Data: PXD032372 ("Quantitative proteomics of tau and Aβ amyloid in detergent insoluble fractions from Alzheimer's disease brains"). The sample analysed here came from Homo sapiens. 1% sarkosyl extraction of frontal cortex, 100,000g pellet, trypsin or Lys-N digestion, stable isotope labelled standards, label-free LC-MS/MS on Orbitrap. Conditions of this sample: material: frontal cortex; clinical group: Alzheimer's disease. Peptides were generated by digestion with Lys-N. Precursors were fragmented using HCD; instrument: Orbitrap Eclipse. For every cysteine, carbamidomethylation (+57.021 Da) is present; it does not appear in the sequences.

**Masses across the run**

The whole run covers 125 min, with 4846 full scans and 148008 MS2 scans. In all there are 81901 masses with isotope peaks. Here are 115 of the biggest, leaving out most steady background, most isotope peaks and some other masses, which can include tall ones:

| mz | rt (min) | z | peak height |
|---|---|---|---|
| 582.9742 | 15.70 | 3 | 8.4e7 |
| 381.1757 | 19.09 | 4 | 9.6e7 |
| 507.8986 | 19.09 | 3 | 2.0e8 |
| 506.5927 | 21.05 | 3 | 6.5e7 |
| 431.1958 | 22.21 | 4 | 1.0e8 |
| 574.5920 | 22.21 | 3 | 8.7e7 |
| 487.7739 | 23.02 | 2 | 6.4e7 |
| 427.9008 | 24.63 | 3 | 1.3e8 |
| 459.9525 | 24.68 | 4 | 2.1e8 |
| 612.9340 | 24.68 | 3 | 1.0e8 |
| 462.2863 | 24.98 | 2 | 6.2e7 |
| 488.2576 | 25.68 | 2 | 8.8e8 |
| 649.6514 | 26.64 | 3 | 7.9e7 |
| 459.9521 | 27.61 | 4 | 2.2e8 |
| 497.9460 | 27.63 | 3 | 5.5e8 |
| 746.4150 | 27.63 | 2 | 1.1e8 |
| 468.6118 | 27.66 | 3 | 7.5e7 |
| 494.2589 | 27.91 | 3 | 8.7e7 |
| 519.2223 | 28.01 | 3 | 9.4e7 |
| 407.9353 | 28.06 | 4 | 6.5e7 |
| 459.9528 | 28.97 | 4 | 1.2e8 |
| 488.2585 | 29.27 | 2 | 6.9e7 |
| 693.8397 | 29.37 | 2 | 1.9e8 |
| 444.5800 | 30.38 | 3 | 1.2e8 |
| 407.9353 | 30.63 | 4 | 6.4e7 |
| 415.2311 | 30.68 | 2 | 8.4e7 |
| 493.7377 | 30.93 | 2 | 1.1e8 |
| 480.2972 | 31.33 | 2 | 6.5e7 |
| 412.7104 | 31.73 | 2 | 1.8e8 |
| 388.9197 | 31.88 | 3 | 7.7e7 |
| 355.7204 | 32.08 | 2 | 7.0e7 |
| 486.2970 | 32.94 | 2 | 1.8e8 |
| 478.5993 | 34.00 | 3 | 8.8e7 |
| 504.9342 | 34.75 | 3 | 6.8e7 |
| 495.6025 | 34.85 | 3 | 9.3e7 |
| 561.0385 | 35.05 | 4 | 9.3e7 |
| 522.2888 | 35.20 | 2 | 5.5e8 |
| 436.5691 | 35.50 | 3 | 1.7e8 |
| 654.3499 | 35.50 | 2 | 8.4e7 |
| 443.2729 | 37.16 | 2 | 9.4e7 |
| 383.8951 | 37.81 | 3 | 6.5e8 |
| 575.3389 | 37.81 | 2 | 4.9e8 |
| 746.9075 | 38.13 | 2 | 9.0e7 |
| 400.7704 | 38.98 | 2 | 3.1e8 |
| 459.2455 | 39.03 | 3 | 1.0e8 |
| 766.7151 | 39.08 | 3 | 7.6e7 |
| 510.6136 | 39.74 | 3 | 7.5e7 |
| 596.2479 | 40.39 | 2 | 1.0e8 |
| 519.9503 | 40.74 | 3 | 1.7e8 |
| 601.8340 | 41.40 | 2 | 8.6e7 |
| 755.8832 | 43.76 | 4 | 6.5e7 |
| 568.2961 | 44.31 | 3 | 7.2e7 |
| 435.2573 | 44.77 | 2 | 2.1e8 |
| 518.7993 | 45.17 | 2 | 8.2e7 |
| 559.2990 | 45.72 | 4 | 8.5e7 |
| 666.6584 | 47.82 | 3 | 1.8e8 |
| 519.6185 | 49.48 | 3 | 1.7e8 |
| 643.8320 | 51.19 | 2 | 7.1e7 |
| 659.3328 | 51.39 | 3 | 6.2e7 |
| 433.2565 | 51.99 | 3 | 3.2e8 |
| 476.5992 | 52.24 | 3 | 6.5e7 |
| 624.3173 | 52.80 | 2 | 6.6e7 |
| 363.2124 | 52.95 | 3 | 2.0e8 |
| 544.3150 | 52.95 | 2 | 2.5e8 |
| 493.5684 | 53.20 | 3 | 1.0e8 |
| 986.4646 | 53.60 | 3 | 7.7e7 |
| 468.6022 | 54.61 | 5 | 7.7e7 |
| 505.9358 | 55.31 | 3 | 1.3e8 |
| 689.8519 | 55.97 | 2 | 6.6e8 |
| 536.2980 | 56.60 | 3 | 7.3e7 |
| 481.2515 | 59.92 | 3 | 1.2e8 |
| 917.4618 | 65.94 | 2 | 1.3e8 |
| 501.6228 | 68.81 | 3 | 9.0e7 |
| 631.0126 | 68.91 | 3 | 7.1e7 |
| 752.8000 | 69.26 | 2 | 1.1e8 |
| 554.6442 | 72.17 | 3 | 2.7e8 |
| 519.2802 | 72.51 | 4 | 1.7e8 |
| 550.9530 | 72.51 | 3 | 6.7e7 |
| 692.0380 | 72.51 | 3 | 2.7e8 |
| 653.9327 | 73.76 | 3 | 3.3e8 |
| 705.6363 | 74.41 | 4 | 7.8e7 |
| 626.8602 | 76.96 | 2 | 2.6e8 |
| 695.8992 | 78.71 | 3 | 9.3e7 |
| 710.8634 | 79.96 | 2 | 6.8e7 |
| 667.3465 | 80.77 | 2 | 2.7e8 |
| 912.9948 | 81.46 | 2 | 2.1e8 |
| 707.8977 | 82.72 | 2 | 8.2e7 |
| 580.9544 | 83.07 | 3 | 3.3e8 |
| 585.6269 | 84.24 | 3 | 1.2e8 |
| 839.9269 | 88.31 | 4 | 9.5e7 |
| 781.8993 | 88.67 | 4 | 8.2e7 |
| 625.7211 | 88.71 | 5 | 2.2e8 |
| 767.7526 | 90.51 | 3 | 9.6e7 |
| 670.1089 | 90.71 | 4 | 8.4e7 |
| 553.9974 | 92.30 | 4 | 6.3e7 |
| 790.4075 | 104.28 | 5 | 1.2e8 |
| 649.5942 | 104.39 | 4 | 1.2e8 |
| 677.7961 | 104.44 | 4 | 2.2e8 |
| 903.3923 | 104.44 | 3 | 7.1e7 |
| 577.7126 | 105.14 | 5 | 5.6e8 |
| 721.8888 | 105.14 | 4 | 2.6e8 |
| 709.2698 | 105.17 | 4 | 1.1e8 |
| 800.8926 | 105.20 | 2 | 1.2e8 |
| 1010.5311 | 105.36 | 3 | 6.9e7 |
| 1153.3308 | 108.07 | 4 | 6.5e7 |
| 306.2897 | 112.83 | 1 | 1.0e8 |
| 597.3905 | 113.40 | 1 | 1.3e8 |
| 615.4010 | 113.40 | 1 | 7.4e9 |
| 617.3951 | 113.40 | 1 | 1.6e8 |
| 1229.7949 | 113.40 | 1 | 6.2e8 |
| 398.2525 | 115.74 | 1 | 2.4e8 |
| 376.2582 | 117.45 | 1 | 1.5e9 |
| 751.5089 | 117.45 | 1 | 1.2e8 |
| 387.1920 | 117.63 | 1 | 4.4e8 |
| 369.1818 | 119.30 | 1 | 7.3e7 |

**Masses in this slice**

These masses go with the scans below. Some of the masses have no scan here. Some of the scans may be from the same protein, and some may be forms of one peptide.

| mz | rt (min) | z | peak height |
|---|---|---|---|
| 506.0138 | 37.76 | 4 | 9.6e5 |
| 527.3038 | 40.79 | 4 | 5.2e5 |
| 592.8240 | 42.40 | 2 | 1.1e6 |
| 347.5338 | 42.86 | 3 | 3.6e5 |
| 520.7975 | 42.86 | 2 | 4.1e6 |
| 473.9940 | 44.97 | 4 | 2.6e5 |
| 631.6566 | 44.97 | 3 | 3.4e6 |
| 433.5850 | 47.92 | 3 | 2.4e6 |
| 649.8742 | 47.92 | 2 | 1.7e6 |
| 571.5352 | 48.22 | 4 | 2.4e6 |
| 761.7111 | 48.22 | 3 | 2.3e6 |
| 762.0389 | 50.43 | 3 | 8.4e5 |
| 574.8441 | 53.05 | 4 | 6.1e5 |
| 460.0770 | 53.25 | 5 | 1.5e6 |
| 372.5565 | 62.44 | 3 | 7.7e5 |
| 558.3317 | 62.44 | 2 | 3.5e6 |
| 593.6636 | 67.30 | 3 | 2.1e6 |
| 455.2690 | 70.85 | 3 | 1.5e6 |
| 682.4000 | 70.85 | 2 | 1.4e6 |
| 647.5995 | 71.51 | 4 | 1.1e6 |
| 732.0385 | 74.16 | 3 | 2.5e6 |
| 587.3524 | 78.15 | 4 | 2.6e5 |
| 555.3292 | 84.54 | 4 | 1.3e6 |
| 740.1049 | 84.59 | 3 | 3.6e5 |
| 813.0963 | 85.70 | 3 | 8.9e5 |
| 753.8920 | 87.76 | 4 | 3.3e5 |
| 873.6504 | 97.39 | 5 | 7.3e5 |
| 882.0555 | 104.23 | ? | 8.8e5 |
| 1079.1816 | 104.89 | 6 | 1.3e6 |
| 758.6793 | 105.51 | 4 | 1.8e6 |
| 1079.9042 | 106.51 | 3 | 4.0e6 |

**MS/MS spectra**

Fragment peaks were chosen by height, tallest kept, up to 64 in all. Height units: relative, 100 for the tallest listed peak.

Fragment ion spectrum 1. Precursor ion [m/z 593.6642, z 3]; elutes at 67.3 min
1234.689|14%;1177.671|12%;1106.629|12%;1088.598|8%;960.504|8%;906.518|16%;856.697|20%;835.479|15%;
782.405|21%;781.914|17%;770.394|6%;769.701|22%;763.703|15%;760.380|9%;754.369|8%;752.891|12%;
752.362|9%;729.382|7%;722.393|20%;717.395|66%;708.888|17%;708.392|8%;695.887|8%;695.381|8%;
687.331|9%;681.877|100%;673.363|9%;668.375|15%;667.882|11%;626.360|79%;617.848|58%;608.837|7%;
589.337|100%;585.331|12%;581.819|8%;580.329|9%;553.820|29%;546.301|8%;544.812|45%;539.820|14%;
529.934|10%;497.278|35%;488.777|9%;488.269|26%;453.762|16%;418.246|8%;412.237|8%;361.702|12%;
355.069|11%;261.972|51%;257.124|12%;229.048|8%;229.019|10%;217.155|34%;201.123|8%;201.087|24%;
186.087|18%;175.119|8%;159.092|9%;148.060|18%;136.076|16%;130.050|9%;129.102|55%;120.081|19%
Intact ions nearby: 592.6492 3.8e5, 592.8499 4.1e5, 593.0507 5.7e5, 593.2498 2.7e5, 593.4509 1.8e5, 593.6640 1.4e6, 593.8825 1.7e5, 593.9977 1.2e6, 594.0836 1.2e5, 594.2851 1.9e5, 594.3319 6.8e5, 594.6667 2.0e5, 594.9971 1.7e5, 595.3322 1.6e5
Sequences that fit: {"KGNTALHIASLAGQAEVV": "secure"}
Protein: Ankyrin-2 (ANK2, Q01484) (or a close relative)
Fragment matches:
* 186.087 = GQ internal
* 201.087 = AE internal
* 201.123 = SL internal
* 217.155 = y2
* 257.124 = AGQ internal
* 361.702 = b7++
* 418.246 = b8++
* 453.762 = b9++
* 488.269 = b10-H2O++
* 497.278 = b10++
* 544.812 = b11-H2O++
* 553.820 = b11++
* 580.329 = b12-H2O++
* 585.331 = b6
* 589.337 = b12++
* 608.837 = b13-H2O++
* 617.848 = b13++
* 681.877 = b14++
* 708.392 = b15-H2O++
* 708.888 = b15-NH3++
* 717.395 = b15++
* 722.393 = b7
* 781.914 = b16++
* 835.479 = b8
* 906.518 = b9
* 1106.629 = b11
* 1177.671 = b12
* 1234.689 = b13

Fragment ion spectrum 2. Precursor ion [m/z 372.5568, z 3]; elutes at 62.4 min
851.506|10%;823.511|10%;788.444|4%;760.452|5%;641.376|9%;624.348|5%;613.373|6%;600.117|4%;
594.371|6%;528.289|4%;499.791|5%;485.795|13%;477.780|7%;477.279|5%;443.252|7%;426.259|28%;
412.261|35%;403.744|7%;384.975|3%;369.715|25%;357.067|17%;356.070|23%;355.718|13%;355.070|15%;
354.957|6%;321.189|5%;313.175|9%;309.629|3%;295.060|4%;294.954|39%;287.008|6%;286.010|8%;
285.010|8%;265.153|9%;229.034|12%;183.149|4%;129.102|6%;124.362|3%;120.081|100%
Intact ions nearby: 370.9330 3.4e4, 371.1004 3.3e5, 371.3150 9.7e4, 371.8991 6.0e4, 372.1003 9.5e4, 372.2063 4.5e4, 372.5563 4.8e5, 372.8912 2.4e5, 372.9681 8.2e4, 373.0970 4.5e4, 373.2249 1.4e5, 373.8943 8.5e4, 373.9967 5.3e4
Sequences that fit: {"KENRLPLFV": "secure"}
Protein: Ankyrin-2 (ANK2, Q01484)
Fragment matches:
* 120.081 = imm. F
* 265.153 = y2
* 321.189 = b5++
* 369.715 = b6++
* 426.259 = b7++
* 499.791 = b8++
* 528.289 = b4
* 613.373 = a5
* 624.348 = b5-NH3
* 641.376 = b5
* 823.511 = a7
* 851.506 = b7

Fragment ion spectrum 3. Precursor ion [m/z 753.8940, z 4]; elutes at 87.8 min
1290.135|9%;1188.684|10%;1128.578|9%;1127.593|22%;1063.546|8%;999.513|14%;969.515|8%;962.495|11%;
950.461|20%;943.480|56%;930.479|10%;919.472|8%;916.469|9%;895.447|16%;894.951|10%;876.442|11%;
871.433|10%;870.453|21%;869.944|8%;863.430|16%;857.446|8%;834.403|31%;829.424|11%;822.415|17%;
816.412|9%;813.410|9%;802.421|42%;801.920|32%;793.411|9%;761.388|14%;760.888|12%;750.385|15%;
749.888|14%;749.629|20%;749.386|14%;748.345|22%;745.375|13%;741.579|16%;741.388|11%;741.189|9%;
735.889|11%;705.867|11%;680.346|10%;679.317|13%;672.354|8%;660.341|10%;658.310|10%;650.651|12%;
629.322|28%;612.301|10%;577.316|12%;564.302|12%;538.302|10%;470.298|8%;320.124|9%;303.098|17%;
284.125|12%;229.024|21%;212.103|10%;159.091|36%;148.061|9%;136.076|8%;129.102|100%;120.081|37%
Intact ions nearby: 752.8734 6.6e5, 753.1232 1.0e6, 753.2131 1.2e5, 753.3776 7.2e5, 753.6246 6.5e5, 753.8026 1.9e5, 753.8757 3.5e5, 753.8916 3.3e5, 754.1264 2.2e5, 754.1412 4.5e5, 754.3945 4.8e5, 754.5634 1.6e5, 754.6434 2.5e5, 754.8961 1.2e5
Sequences that fit: {"KELVKAAEEEPGEPFEIVERVKEDLE": "uncertain"}
Protein: Ankyrin-2 (ANK2, Q01484), if the peptide is right
Fragment matches:
* 120.081 = imm. F
* 148.061 = y1
* 284.125 = EPG internal
* 470.298 = b4
* 564.302 = b10++
* 629.322 = y16+++
* 705.867 = b13++
* 745.375 = b14-H2O++
* 749.386 = parent-H2O++++
* 749.629 = parent-NH3++++
* 793.411 = y13-NH3++
* 801.920 = y13++
* 802.421 = y13++ iso1
* 857.446 = y14-H2O++
* 894.951 = y15++
* 895.447 = y15++ iso1
* 943.480 = y16++
* 999.513 = y8-H2O
* 1127.593 = b10

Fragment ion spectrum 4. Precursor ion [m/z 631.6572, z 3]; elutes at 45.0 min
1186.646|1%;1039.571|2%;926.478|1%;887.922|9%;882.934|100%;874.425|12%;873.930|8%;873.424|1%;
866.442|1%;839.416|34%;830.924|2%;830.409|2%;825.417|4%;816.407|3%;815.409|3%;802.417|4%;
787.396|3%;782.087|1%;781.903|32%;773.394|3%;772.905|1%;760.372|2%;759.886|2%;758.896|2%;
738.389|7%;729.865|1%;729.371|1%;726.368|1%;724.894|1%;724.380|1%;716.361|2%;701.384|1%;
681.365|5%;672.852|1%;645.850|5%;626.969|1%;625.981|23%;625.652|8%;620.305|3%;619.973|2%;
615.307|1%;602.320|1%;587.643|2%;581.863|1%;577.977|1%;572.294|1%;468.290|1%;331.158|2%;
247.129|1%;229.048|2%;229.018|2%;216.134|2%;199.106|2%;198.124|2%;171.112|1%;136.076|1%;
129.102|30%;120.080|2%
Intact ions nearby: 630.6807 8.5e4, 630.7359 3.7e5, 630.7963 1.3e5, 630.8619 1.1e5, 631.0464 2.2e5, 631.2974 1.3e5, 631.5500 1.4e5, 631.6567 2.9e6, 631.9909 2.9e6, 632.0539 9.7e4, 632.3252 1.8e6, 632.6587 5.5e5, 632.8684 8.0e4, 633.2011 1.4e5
Sequences that fit: {"KSDSNASFLRAARAGNLD": "secure"}
Protein: Ankyrin-2 (ANK2, Q01484)
Fragment matches:
* 120.080 = imm. F
* 198.124 = b2-H2O
* 199.106 = b2-NH3
* 216.134 = b2
* 247.129 = y2
* 331.158 = b3
* 625.652 = parent-H2O+++
* 625.981 = parent-NH3+++
* 645.850 = y12++
* 672.852 = y13-NH3++
* 681.365 = y13++
* 716.361 = y7
* 729.371 = b14-H2O++
* 729.865 = b14-NH3++
* 738.389 = b14++
* 772.905 = y15-H2O++
* 773.394 = y15-NH3++
* 781.903 = y15++
* 787.396 = y8
* 815.409 = b16-NH3++
* 830.409 = y16-H2O++
* 839.416 = y16++
* 873.930 = y17-H2O++
* 874.425 = y17-NH3++
* 882.934 = y17++
* 926.478 = y9-NH3
* 1039.571 = y10-NH3
* 1186.646 = y11-NH3

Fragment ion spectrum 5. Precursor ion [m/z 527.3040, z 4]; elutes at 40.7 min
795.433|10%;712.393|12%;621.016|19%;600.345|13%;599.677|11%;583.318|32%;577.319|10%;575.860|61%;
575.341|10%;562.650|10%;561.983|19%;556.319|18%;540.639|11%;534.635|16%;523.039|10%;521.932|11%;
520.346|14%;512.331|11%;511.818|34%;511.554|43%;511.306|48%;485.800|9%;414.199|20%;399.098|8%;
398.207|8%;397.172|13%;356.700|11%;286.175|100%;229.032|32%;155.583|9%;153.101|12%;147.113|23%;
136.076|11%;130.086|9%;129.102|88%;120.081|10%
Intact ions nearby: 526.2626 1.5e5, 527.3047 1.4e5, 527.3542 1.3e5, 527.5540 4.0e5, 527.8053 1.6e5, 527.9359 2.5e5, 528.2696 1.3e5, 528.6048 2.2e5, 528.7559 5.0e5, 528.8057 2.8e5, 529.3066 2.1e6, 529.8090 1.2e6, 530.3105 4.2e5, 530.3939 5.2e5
Sequences that fit: {"KRIRVGLQAQPM[Oxidation]HSELVK": "probable"}
Protein: Ankyrin-2 (ANK2, Q01484)
Fragment matches:
* 129.102 = y1-H2O
* 130.086 = y1-NH3
* 147.113 = y1
* 356.700 = y6++
* 511.306 = parent-CH4SO++++
* 511.554 = parent-CH4SO++++ iso1
* 523.039 = parent-NH3++++
* 575.341 = y5
* 575.860 = b10++
* 583.318 = b15+++
* 621.016 = b16+++
* 712.393 = y6
* 795.433 = y7-CH4SO

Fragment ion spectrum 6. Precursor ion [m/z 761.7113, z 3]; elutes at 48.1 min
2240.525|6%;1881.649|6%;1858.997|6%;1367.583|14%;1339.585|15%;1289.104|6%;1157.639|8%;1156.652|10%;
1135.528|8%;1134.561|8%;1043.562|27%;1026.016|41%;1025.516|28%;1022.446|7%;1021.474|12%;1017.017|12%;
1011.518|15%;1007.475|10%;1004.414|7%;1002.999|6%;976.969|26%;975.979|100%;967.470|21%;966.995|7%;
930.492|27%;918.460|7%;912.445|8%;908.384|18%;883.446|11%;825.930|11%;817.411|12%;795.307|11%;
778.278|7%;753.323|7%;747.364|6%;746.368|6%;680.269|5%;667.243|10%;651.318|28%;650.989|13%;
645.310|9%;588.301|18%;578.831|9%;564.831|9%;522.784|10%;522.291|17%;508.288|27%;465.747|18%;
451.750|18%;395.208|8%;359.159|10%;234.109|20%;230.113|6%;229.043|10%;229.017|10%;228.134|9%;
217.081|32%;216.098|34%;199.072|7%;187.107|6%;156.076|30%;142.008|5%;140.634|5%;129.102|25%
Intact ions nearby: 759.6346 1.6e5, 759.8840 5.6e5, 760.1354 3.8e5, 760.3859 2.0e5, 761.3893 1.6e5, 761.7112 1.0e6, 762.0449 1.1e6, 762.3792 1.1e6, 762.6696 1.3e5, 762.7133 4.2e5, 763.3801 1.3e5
Sequences that fit: {"KDDTKSAALLLQNDHNADVQS": "secure"}
Protein: Ankyrin-2 (ANK2, Q01484)
Fragment matches:
* 216.098 = y2-H2O
* 217.081 = y2-NH3
* 228.134 = VQ internal
* 230.113 = SAA internal
* 234.109 = y2
* 359.159 = b3
* 465.747 = b9++
* 522.291 = b10++
* 578.831 = b11++
* 588.301 = b5
* 746.368 = b7
* 753.323 = y7-NH3
* 817.411 = b8
* 825.930 = b15++
* 918.460 = b17++
* 930.492 = b9
* 967.470 = b18-NH3++
* 975.979 = b18++
* 1011.518 = y19-H2O++
* 1017.017 = b19-NH3++
* 1025.516 = b19++
* 1026.016 = b19++ iso1
* 1043.562 = b10
* 1156.652 = b11

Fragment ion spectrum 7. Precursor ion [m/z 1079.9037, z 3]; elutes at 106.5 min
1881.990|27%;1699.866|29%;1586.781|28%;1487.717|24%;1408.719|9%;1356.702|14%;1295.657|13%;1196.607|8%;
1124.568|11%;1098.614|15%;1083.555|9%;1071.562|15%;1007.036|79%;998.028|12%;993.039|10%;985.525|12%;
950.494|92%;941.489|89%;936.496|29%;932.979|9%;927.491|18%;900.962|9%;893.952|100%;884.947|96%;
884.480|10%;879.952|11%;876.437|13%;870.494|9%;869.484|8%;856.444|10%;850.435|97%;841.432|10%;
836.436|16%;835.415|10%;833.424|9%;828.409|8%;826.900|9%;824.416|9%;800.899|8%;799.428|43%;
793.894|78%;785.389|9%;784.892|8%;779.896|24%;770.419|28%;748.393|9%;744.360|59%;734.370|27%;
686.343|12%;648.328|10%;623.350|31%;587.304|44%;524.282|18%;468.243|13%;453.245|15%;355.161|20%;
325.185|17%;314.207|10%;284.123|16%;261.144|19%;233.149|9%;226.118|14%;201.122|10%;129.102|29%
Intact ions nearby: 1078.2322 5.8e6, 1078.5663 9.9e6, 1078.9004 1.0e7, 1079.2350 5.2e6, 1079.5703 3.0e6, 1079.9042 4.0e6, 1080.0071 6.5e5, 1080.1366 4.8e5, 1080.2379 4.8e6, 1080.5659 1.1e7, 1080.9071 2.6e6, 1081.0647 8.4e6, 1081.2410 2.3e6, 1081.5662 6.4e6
Sequences that fit: {"KQDSNLIGPEGGVLSSTVVPQVQAVFPEGALT": "probable"}
Protein: Ankyrin-2 (ANK2, Q01484)
Fragment matches:
* 233.149 = y2
* 284.123 = GPE internal
* 325.185 = VPQ internal
* 355.161 = b3-NH3
* 453.245 = PQVQ internal
* 468.243 = b9-H2O++
* 524.282 = PQVQA internal
* 587.304 = y6
* 623.350 = PQVQAV internal
* 648.328 = b13++
* 686.343 = b6
* 734.370 = y7
* 748.393 = b15++
* 799.428 = b7
* 833.424 = y8
* 856.444 = b8
* 932.979 = b19-NH3++
* 936.496 = b9-NH3
* 941.489 = b19++
* 1196.607 = b12
* 1295.657 = b13
* 1356.702 = y13
* 1408.719 = b14
* 1881.990 = b19
Another precursor seems to contribute: KIETELRDICNDVLSLLE, charge 2, m/z 1080.57; its peaks: y2 261.144, b8 985.525, b9 1098.614, b12 1487.717, b13 1586.781, b14 1699.866

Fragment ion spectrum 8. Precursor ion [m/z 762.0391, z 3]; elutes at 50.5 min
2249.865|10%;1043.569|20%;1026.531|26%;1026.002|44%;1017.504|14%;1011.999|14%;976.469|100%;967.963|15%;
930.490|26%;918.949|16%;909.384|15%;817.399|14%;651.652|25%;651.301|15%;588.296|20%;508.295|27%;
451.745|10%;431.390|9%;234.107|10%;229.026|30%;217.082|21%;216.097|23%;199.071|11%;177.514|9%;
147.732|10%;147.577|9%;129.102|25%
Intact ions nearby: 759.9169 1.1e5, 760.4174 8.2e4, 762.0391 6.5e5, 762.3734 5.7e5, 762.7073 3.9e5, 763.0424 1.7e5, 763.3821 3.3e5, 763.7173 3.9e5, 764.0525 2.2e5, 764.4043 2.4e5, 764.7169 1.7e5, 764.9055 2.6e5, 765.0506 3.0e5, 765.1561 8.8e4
Sequences that fit: {"KDDTKSAALLLQN[Deamidated]DHNADVQS": "uncertain", "KDDTKSAALLLQNDHN[Deamidated]ADVQS": "outside chance", "KDDTKSAALLLQ[Deamidated]NDHNADVQS": "outside chance"}
These differ only in where the modification sits.
Protein: Ankyrin-2 (ANK2, Q01484)
Fragment matches (first sequence):
* 216.097 = y2-H2O
* 217.082 = y2-NH3
* 234.107 = y2
* 588.296 = b5
* 817.399 = b8
* 918.949 = b17++
* 930.490 = b9
* 967.963 = b18-NH3++
* 976.469 = b18++
* 1011.999 = y19-H2O++
* 1017.504 = b19-NH3++
* 1026.002 = b19++
* 1026.531 = b10-NH3
* 1043.569 = b10

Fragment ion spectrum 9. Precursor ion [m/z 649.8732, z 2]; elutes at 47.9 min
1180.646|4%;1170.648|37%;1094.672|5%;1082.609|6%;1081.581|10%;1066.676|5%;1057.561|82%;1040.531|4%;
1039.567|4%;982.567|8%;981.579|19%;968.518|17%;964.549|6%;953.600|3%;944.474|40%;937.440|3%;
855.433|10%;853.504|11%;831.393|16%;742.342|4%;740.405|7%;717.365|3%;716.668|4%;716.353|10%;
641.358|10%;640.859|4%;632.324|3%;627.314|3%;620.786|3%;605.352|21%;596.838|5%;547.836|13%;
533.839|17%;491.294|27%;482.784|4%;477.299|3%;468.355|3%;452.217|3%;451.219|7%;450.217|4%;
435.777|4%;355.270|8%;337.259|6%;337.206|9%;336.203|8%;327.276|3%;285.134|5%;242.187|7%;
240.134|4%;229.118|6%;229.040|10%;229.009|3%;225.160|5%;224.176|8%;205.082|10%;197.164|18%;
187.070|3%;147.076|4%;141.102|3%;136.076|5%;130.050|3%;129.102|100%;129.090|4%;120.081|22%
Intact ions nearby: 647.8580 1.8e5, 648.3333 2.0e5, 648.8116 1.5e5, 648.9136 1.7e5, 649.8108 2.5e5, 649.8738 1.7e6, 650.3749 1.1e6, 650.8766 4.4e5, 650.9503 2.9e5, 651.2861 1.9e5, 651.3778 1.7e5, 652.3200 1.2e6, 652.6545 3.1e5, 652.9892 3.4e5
Sequences that fit: {"KLLLDRGGQIDA": "secure"}
Protein: Ankyrin-2 (ANK2, Q01484)
Fragment matches:
* 187.070 = y2-H2O
* 205.082 = y2
* 224.176 = b2-H2O
* 225.160 = b2-NH3
* 229.118 = LD internal
* 242.187 = b2
* 327.276 = a3
* 337.259 = b3-H2O
* 355.270 = b3
* 468.355 = b4
* 482.784 = b9-NH3++
* 491.294 = b9++
* 547.836 = b10++
* 596.838 = b11-NH3++
* 605.352 = b11++
* 640.859 = parent-H2O++
* 641.358 = parent-NH3++
* 831.393 = y8
* 944.474 = y9
* 964.549 = b9-NH3
* 981.579 = b9
* 1039.567 = y10-H2O
* 1040.531 = y10-NH3
* 1057.561 = y10
* 1066.676 = a10
* 1094.672 = b10
* 1170.648 = y11

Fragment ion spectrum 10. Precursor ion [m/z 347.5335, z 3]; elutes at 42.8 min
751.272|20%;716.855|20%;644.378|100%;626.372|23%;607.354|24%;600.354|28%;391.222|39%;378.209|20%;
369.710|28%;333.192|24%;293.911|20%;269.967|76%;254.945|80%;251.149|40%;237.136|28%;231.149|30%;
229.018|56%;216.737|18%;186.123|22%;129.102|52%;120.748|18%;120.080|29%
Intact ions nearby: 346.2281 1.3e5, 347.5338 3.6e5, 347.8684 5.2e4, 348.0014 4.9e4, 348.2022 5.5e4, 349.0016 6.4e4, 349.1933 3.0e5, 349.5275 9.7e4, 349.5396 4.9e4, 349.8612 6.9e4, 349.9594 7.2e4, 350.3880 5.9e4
Sequences that fit: {"KGFTPLHVAA": "secure"}
Protein: Ankyrin-2 (ANK2, Q01484) (or a close relative)
Fragment matches:
* 120.080 = imm. F
* 186.123 = b2
* 333.192 = b3
* 391.222 = b7++
* 607.354 = y6
* 626.372 = b6-H2O
* 644.378 = b6

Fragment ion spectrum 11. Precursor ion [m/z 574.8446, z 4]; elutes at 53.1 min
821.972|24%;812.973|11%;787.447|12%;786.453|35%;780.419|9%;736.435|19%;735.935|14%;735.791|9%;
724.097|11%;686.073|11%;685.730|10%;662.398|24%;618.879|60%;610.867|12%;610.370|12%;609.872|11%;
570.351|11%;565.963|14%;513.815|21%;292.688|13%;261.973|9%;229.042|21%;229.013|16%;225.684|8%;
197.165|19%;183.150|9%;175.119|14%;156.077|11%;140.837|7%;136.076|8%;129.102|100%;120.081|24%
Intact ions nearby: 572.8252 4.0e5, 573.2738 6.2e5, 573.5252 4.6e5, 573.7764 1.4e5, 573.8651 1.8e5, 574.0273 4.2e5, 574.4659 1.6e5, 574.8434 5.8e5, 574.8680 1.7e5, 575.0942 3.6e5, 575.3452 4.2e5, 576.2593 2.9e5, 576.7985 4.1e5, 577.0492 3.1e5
Sequences that fit: {"KILGNKATFSPIVTLEPRRR": "secure"}
Protein: Ankyrin-2 (ANK2, Q01484)
Fragment matches:
* 120.081 = imm. F
* 175.119 = y1
* 292.688 = y4++
* 513.815 = y8++
* 570.351 = y9++
* 609.872 = y10-H2O++
* 610.370 = y10-NH3++
* 610.867 = y10-NH3++ iso1
* 618.879 = y10++
* 662.398 = y11++
* 685.730 = y18+++
* 735.935 = b14++
* 736.435 = b14++ iso1
* 786.453 = y13++
* 812.973 = y14-H2O++
* 821.972 = y14++

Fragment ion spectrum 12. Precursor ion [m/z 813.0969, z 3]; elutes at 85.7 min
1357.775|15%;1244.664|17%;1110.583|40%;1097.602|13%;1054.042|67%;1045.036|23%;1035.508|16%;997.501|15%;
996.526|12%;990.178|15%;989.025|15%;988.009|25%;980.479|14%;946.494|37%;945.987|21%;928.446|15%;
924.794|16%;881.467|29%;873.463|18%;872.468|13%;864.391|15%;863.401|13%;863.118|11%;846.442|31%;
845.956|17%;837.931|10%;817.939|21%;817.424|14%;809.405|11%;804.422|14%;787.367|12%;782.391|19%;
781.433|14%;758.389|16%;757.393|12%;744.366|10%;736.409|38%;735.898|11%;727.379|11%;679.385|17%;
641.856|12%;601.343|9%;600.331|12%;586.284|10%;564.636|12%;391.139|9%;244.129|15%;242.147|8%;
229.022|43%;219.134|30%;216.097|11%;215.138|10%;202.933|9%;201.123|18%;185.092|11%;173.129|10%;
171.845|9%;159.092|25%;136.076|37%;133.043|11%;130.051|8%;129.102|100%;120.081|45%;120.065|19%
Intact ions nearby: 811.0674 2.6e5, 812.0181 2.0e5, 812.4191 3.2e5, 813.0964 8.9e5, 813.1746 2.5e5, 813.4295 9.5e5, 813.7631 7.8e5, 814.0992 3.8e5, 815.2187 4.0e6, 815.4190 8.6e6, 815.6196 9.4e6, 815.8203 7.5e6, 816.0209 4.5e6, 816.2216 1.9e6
Sequences that fit: {"KKNQMQIASTLLNYGAETNIVT": "probable"}
Protein: Ankyrin-2 (ANK2, Q01484)
Fragment matches:
* 120.065 = y1
* 129.102 = b2++
* 136.076 = imm. Y
* 201.123 = y2-H2O
* 219.134 = y2
* 735.898 = b13++
* 758.389 = b6
* 804.422 = y8
* 817.424 = b14++
* 845.956 = b15++
* 872.468 = b16-H2O++
* 881.467 = b16++
* 945.987 = b17++
* 946.494 = b17++ iso1
* 988.009 = b18-NH3++
* 996.526 = b18++
* 1045.036 = b19-NH3++

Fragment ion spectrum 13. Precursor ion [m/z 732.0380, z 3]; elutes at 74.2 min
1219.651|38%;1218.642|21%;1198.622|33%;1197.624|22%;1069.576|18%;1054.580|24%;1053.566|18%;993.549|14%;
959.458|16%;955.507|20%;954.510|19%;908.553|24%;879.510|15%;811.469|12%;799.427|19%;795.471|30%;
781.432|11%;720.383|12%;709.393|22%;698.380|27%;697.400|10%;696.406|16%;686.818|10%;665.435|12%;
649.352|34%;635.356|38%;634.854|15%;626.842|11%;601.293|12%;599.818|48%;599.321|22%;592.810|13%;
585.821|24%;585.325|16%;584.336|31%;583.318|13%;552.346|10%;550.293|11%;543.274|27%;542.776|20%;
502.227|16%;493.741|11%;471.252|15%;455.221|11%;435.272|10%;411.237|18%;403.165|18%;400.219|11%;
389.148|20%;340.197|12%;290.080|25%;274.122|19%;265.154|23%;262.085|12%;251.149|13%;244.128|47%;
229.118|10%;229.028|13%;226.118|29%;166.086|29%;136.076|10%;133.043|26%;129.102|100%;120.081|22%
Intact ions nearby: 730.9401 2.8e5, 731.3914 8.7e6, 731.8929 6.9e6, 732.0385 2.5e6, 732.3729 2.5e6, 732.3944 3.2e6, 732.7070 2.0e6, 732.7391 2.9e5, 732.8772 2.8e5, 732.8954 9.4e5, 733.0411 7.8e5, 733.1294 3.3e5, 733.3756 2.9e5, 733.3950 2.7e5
Sequences that fit: {"KGGIDINTCNQNGLNALHLAA": "secure"}
Protein: Ankyrin-2 (ANK2, Q01484)
Fragment matches:
* 133.043 = imm. C(cam)
* 226.118 = b3-NH3
* 400.219 = b8++
* 411.237 = y4
* 435.272 = ALHL internal
* 471.252 = b5
* 584.336 = b6
* 601.293 = b11++
* 686.818 = b13++
* 698.380 = b7
* 709.393 = y7
* 781.432 = b8-H2O
* 799.427 = b8
* 879.510 = y9
* 959.458 = b9
* 993.549 = y10
* 1218.642 = y12-NH3
Another precursor seems to contribute: KDPNKLVLCEVF, charge 2, m/z 731.39; its peaks: y1 166.086, b2 244.128, y2 265.154, b4 455.221, b5 583.318, b6 696.406, b7 795.471, b8 908.553, b10 1197.624

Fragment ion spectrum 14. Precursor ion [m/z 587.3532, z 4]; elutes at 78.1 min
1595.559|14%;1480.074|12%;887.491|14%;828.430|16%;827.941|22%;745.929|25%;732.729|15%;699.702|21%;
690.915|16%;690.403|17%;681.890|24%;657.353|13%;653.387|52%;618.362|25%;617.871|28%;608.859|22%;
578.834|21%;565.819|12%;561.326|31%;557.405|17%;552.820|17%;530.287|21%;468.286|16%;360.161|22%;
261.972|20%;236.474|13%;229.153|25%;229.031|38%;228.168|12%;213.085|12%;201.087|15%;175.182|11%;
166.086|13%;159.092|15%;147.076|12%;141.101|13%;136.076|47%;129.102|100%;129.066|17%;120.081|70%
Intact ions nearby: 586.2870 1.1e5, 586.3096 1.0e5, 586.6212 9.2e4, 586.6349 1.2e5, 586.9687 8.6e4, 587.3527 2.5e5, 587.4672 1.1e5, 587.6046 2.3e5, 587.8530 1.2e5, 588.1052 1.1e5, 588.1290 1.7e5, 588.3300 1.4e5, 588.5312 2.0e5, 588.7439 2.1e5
Sequences that fit: {"KKGNTALHIASLAGQAEVVKVLV": "probable"}
Protein: Ankyrin-2 (ANK2, Q01484) (or a close relative)
Fragment matches:
* 129.102 = b2++
* 552.820 = b11-NH3++
* 557.405 = y5
* 561.326 = b11++
* 608.859 = b12-H2O++
* 617.871 = b12++
* 653.387 = b13++
* 681.890 = b14++
* 745.929 = b15++

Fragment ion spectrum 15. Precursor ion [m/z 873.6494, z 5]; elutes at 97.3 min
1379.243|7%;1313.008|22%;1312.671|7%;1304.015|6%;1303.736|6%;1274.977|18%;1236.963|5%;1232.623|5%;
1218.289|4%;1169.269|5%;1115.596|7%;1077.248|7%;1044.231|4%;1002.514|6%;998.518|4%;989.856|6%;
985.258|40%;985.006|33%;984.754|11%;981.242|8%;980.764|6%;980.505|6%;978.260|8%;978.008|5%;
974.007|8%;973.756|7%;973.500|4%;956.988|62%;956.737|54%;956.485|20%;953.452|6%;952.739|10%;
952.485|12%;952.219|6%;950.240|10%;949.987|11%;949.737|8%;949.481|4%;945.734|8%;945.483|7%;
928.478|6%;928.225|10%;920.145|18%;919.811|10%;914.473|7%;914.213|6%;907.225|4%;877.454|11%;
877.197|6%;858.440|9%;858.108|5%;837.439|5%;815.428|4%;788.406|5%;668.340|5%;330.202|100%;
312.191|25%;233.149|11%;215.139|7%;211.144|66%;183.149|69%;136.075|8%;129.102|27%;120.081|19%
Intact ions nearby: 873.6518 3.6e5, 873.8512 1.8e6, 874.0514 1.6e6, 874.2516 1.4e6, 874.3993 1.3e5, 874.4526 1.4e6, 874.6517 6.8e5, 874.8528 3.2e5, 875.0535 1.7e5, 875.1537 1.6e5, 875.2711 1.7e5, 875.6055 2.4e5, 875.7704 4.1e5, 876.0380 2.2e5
Sequences that fit: {"KTLEQQENFAEVARSRDVEVLEGKPIYVDCFGNLVPLT": "probable"}
Protein: Ankyrin-2 (ANK2, Q01484)
Fragment matches:
* 120.081 = imm. F
* 136.075 = imm. Y
* 215.139 = y2-H2O
* 233.149 = y2
* 312.191 = y3-H2O
* 330.202 = y3
* 668.340 = b17+++
* 858.108 = b22+++
* 858.440 = b22+++ iso1
* 919.811 = b24+++
* 920.145 = b24+++ iso1
* 952.485 = y17-H2O++
* 953.452 = b8-H2O
* 989.856 = b26+++
* 1002.514 = y9-H2O
* 1044.231 = b27+++
* 1077.248 = b28+++
* 1115.596 = b29+++
* 1236.963 = b32+++
* 1274.977 = b33+++
* 1312.671 = b34+++
* 1313.008 = b34+++ iso1
* 1379.243 = b24++

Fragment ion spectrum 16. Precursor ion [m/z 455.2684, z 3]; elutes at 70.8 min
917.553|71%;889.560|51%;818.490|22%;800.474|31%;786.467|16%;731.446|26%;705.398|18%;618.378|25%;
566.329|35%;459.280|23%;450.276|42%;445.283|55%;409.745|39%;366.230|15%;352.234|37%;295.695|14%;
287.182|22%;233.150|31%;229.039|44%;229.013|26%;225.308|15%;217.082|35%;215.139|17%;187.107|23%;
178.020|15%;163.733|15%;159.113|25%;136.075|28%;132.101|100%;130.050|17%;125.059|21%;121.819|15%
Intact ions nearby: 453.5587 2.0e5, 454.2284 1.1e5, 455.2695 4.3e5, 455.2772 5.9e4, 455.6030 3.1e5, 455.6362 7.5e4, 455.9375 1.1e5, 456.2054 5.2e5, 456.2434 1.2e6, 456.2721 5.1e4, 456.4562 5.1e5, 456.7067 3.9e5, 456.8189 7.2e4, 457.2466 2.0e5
Sequences that fit: {"KRLGYISVVDTL": "secure"}
Protein: Ankyrin-2 (ANK2, Q01484)
Fragment matches:
* 132.101 = y1
* 136.075 = imm. Y
* 159.113 = SV-CO internal
* 187.107 = SV internal
* 215.139 = y2-H2O
* 217.082 = DT internal
* 233.150 = y2
* 366.230 = b6++
* 409.745 = b7++
* 450.276 = b8-H2O++
* 459.280 = b8++
* 566.329 = b10++
* 618.378 = b5
* 731.446 = b6
* 800.474 = b7-H2O
* 818.490 = b7
* 889.560 = a8
* 917.553 = b8

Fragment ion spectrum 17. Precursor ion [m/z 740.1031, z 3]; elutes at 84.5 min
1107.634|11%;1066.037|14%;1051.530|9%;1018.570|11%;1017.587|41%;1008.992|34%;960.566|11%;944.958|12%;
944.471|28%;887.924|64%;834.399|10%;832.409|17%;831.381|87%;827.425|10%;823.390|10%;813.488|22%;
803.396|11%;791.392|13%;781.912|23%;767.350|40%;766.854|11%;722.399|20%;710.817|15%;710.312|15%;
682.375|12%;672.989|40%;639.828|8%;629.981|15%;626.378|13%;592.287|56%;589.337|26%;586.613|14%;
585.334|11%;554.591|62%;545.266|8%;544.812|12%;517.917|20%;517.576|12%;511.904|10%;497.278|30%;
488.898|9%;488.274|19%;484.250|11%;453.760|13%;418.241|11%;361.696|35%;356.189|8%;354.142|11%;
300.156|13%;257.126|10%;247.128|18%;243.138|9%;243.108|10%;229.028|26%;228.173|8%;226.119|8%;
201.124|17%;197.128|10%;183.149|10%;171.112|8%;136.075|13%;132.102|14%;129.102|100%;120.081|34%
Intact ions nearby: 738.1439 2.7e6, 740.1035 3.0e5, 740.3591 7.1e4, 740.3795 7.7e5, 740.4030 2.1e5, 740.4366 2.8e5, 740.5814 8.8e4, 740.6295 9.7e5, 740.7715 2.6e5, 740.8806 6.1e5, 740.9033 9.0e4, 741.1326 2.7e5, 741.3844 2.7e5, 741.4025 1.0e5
Compared with scan 1, this peptide measures about 439.32 Da heavier. Recurring here: scan 1's b6, b7, b7++, b8++, b9++, b10++, b12++ and b16++.
Sequences that fit: {"KGNTALHIASLAGQAEVVKVLV": "probable"}
Protein: Ankyrin-2 (ANK2, Q01484) (or a close relative)
Fragment matches:
* 361.696 = b7++
* 418.241 = b8++
* 453.760 = b9++
* 488.274 = b10-H2O++
* 497.278 = b10++
* 544.812 = b11-H2O++
* 585.334 = b6
* 589.337 = b12++
* 722.399 = b7
* 781.912 = b16++

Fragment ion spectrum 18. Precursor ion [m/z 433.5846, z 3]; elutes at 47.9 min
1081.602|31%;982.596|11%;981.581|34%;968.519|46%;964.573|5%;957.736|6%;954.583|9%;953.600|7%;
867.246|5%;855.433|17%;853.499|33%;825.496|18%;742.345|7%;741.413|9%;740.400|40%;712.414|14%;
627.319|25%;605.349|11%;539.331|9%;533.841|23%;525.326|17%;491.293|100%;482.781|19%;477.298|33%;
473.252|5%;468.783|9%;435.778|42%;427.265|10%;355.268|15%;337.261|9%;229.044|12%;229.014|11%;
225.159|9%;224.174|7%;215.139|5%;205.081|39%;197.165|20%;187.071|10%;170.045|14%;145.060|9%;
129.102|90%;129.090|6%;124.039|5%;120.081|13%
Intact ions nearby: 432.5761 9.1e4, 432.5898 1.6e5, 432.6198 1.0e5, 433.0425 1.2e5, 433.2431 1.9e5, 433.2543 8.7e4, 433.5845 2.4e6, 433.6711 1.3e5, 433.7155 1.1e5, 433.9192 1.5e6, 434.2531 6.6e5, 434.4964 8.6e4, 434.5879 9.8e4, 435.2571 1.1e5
Same neutral mass as scan 9, in a different charge state and at about the same time. The peaks in common include that scan's b3, b9, b9++, b11++ and y2.
Sequences that fit: {"KLLLDRGGQIDA": "probable"}
Protein: Ankyrin-2 (ANK2, Q01484)
Fragment matches:
* 187.071 = y2-H2O
* 205.081 = y2
* 224.174 = b2-H2O
* 225.159 = b2-NH3
* 337.261 = b3-H2O
* 355.268 = b3
* 427.265 = b8++
* 482.781 = b9-NH3++
* 491.293 = b9++
* 605.349 = b11++
* 981.581 = b9

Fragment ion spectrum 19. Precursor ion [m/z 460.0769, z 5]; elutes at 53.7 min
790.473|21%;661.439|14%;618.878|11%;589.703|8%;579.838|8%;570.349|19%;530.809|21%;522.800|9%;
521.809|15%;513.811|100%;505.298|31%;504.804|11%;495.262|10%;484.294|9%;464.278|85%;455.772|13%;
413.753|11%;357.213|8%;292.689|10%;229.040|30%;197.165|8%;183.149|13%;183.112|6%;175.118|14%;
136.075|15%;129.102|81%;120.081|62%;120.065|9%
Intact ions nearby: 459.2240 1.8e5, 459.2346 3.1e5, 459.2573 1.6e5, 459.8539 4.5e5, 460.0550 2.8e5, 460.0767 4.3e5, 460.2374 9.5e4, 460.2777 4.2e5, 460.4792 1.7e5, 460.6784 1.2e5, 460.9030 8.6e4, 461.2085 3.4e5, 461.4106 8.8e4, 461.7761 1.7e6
The same neutral mass as scan 11, at another charge. The peaks in common include scan 11's y1, y4++, y8++, y9++ and y10++.
Sequences that fit: {"KILGNKATFSPIVTLEPRRR": "probable"}
Protein: Ankyrin-2 (ANK2, Q01484)
Fragment matches:
* 120.081 = imm. F
* 175.118 = y1
* 292.689 = y4++
* 357.213 = y5++
* 413.753 = y6++
* 464.278 = y7++
* 504.804 = y8-H2O++
* 505.298 = y8-NH3++
* 513.811 = y8++
* 521.809 = b10-H2O++
* 530.809 = b10++
* 570.349 = y9++
* 618.878 = y10++

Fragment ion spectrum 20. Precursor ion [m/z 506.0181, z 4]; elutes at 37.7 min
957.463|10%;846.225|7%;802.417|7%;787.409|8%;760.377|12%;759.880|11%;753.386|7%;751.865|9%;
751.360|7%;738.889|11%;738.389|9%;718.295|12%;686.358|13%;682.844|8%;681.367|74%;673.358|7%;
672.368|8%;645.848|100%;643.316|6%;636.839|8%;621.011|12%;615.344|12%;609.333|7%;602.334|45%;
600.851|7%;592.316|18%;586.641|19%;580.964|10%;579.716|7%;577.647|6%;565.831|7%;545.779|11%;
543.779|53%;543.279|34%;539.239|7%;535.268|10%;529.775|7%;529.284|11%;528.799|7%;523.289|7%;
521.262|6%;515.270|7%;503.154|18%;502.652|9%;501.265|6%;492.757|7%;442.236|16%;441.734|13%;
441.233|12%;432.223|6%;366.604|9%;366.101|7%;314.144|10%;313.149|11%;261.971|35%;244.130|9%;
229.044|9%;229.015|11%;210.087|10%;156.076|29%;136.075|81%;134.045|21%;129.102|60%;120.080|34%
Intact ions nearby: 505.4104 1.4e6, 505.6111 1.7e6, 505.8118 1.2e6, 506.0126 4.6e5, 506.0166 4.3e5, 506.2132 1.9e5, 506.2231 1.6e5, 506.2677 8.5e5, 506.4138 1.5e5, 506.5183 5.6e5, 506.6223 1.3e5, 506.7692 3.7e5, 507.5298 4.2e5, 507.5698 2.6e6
Compared with scan 4, this peptide measures about 128.09 Da heavier. Shared peaks include that scan's y8, y12++ and y13++.
Sequences that fit: {"KKSDSNASFLRAARAGNLD": "secure"}
Protein: Ankyrin-2 (ANK2, Q01484)
Fragment matches:
* 120.080 = imm. F
* 129.102 = b2++
* 134.045 = y1
* 528.799 = y10++
* 592.316 = b17+++
* 602.334 = y11++
* 636.839 = y12-H2O++
* 645.848 = y12++
* 672.368 = y13-H2O++
* 681.367 = y13++
* 738.389 = y14++
* 738.889 = y14++ iso1
* 787.409 = y8

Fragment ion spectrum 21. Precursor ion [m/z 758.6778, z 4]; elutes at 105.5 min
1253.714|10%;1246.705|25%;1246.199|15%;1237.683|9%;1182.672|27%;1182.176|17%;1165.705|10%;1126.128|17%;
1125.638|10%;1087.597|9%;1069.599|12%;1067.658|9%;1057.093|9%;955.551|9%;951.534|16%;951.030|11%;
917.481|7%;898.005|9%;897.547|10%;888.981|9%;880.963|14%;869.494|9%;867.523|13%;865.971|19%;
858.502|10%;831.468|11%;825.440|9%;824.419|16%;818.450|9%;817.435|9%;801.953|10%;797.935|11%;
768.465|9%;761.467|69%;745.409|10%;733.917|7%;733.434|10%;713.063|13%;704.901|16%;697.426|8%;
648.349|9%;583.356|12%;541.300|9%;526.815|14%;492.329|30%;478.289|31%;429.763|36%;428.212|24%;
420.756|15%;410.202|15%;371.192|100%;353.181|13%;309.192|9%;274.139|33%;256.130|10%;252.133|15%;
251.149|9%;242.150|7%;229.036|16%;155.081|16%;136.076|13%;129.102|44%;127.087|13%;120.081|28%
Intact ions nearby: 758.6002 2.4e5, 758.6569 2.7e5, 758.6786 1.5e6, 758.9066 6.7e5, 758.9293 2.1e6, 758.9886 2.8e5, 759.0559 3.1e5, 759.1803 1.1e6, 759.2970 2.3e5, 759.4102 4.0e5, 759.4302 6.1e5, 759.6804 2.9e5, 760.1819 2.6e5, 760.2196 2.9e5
Sequences that fit: {"KLHLPTAPPPLNEGESLVSRILQLGPPGT": "secure"}
Protein: Ankyrin-2 (ANK2, Q01484)
Fragment matches:
* 127.087 = b3+++
* 155.081 = GP internal
* 242.150 = LQ internal
* 251.149 = LH internal
* 252.133 = GPP internal
* 256.130 = y3-H2O
* 274.139 = y3
* 353.181 = y4-H2O
* 371.192 = y4
* 410.202 = y5-H2O
* 420.756 = b8-H2O++
* 428.212 = y5
* 429.763 = b8++
* 478.289 = b9++
* 492.329 = b4
* 526.815 = b10++
* 541.300 = y6
* 583.356 = b11++
* 704.901 = b13++
* 713.063 = b20+++
* 761.467 = b7
* 797.935 = b15++
* 888.981 = b17-H2O++
* 1087.597 = y21++
* 1125.638 = b21++
* 1165.705 = b11
* 1182.176 = b22++
* 1182.672 = b22++ iso1
* 1237.683 = b23-NH3++
* 1246.199 = b23++
* 1246.705 = b23++ iso1

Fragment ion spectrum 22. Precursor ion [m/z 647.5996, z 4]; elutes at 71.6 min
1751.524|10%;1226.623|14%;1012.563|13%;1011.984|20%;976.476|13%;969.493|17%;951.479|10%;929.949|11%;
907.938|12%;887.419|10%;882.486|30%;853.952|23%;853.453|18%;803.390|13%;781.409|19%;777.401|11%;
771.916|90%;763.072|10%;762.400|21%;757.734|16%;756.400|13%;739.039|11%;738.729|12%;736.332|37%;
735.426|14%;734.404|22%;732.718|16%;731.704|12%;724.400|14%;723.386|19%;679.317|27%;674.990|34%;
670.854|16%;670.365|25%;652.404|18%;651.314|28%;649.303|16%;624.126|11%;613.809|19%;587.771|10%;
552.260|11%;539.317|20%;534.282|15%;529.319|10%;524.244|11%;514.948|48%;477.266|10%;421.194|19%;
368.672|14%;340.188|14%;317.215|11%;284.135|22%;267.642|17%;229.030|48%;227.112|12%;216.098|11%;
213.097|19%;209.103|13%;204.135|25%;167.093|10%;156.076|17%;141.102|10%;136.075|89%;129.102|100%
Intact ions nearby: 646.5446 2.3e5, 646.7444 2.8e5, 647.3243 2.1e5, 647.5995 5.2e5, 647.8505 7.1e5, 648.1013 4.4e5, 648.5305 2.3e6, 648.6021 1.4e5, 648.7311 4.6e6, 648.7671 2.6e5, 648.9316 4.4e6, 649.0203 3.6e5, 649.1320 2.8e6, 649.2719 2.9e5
Sequences that fit: {"KAPLEITEYPCVEVRIDKEIKG": "probable"}
Protein: Ankyrin-2 (ANK2, Q01484)
Fragment matches:
* 136.075 = imm. Y
* 204.135 = y2
* 317.215 = y3
* 340.188 = PLE internal
* 514.948 = y13+++
* 529.319 = y9++
* 539.317 = b5
* 652.404 = b6
* 723.386 = y12++
* 735.426 = b7-H2O
* 757.734 = b19+++
* 771.916 = y13++
* 853.453 = y14++
* 853.952 = y14++ iso1
* 882.486 = b8

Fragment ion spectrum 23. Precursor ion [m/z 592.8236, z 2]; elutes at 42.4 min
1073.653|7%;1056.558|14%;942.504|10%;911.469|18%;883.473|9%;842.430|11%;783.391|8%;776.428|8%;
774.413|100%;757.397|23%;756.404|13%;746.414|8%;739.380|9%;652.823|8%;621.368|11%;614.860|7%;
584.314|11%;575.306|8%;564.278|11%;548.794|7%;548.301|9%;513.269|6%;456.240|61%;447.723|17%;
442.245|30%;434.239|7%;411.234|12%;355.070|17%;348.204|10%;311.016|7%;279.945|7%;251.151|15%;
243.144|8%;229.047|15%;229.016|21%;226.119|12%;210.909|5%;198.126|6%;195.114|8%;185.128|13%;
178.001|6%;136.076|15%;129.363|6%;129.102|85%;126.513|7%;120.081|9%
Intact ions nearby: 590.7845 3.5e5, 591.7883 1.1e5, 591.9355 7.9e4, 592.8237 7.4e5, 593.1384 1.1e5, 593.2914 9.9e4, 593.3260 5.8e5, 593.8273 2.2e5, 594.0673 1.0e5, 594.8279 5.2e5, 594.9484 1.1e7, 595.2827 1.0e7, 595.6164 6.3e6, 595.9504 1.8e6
Sequences that fit: {"KNGYTPLHIAA": "secure"}
Protein: Ankyrin-2 (ANK2, Q01484) (or a close relative)
Fragment matches:
* 136.076 = imm. Y
* 185.128 = IA internal
* 226.119 = b2-NH3
* 243.144 = b2
* 251.151 = LH internal
* 348.204 = PLH internal
* 411.234 = y4
* 434.239 = y8-H2O++
* 447.723 = b8-NH3++
* 456.240 = b8++
* 548.301 = b10++
* 564.278 = b5
* 584.314 = parent-NH3++
* 621.368 = y6
* 746.414 = a7
* 756.404 = b7-H2O
* 757.397 = b7-NH3
* 774.413 = b7
* 883.473 = a8
* 911.469 = b8
* 942.504 = y9
* 1056.558 = y10

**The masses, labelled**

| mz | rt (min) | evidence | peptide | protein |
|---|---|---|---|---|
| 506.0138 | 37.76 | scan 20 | KKSDSNASFLRAARAGNLD | ANK2 |
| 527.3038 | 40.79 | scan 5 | KRIRVGLQAQPM[Oxidation]HSELVK | ANK2 |
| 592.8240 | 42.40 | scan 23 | KNGYTPLHIAA | ANK2 (or a close relative) |
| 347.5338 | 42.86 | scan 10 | KGFTPLHVAA | ANK2 (or a close relative) |
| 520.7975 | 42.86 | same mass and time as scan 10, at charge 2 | KGFTPLHVAA | ANK2 (or a close relative) |
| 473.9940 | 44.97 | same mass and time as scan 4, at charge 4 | KSDSNASFLRAARAGNLD | ANK2 |
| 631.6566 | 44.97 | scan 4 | KSDSNASFLRAARAGNLD | ANK2 |
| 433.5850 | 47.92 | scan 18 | KLLLDRGGQIDA | ANK2 |
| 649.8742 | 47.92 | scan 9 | KLLLDRGGQIDA | ANK2 |
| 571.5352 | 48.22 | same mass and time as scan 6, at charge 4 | KDDTKSAALLLQNDHNADVQS | ANK2 |
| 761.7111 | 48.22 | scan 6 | KDDTKSAALLLQNDHNADVQS | ANK2 |
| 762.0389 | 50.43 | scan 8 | KDDTKSAALLLQN[Deamidated]DHNADVQS (site uncertain) | ANK2 |
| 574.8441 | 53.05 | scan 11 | KILGNKATFSPIVTLEPRRR | ANK2 |
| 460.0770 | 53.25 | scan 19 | KILGNKATFSPIVTLEPRRR | ANK2 |
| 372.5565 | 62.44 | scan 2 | KENRLPLFV | ANK2 |
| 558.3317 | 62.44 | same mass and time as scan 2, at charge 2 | KENRLPLFV | ANK2 |
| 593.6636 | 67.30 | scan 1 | KGNTALHIASLAGQAEVV | ANK2 (or a close relative) |
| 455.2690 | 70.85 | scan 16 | KRLGYISVVDTL | ANK2 |
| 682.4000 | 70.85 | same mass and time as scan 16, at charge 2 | KRLGYISVVDTL | ANK2 |
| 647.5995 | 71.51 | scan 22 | KAPLEITEYPCVEVRIDKEIKG | ANK2 |
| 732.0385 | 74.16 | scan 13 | KGGIDINTCNQNGLNALHLAA | ANK2 |
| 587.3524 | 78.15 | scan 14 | KKGNTALHIASLAGQAEVVKVLV | ANK2 (or a close relative) |
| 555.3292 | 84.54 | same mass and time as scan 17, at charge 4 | KGNTALHIASLAGQAEVVKVLV | ANK2 (or a close relative) |
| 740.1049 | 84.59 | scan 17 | KGNTALHIASLAGQAEVVKVLV | ANK2 (or a close relative) |
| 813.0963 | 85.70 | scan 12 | KKNQMQIASTLLNYGAETNIVT | ANK2 |
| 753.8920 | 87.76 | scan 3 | KELVKAAEEEPGEPFEIVERVKEDLE (uncertain) | ANK2, if the peptide is right |
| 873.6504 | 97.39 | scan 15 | KTLEQQENFAEVARSRDVEVLEGKPIYVDCFGNLVPLT | ANK2 |
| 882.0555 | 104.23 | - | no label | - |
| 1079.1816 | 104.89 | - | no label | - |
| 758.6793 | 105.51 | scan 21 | KLHLPTAPPPLNEGESLVSRILQLGPPGT | ANK2 |
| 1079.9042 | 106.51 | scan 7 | KQDSNLIGPEGGVLSSTVVPQVQAVFPEGALT | ANK2 |

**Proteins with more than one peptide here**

- Scans 1, 2, 4, 5, 6, 7, 8, 9, 10, 11, 12, 13, 14, 15, 16, 17, 18, 19, 20, 21, 22 and 23: 19 peptides of Ankyrin-2 (ANK2, Q01484). These scans cover residues 27-45, 52-72, 95-117, 202-222, 283-294, 562-571, 627-659, 802-813, 1043-1071, 1158-1227, 1356-1393, 1407-1415 and 1606-1627 of its 3957 residues. 5 of the peptides could also come from a close relative. Scan 3 may belong here too.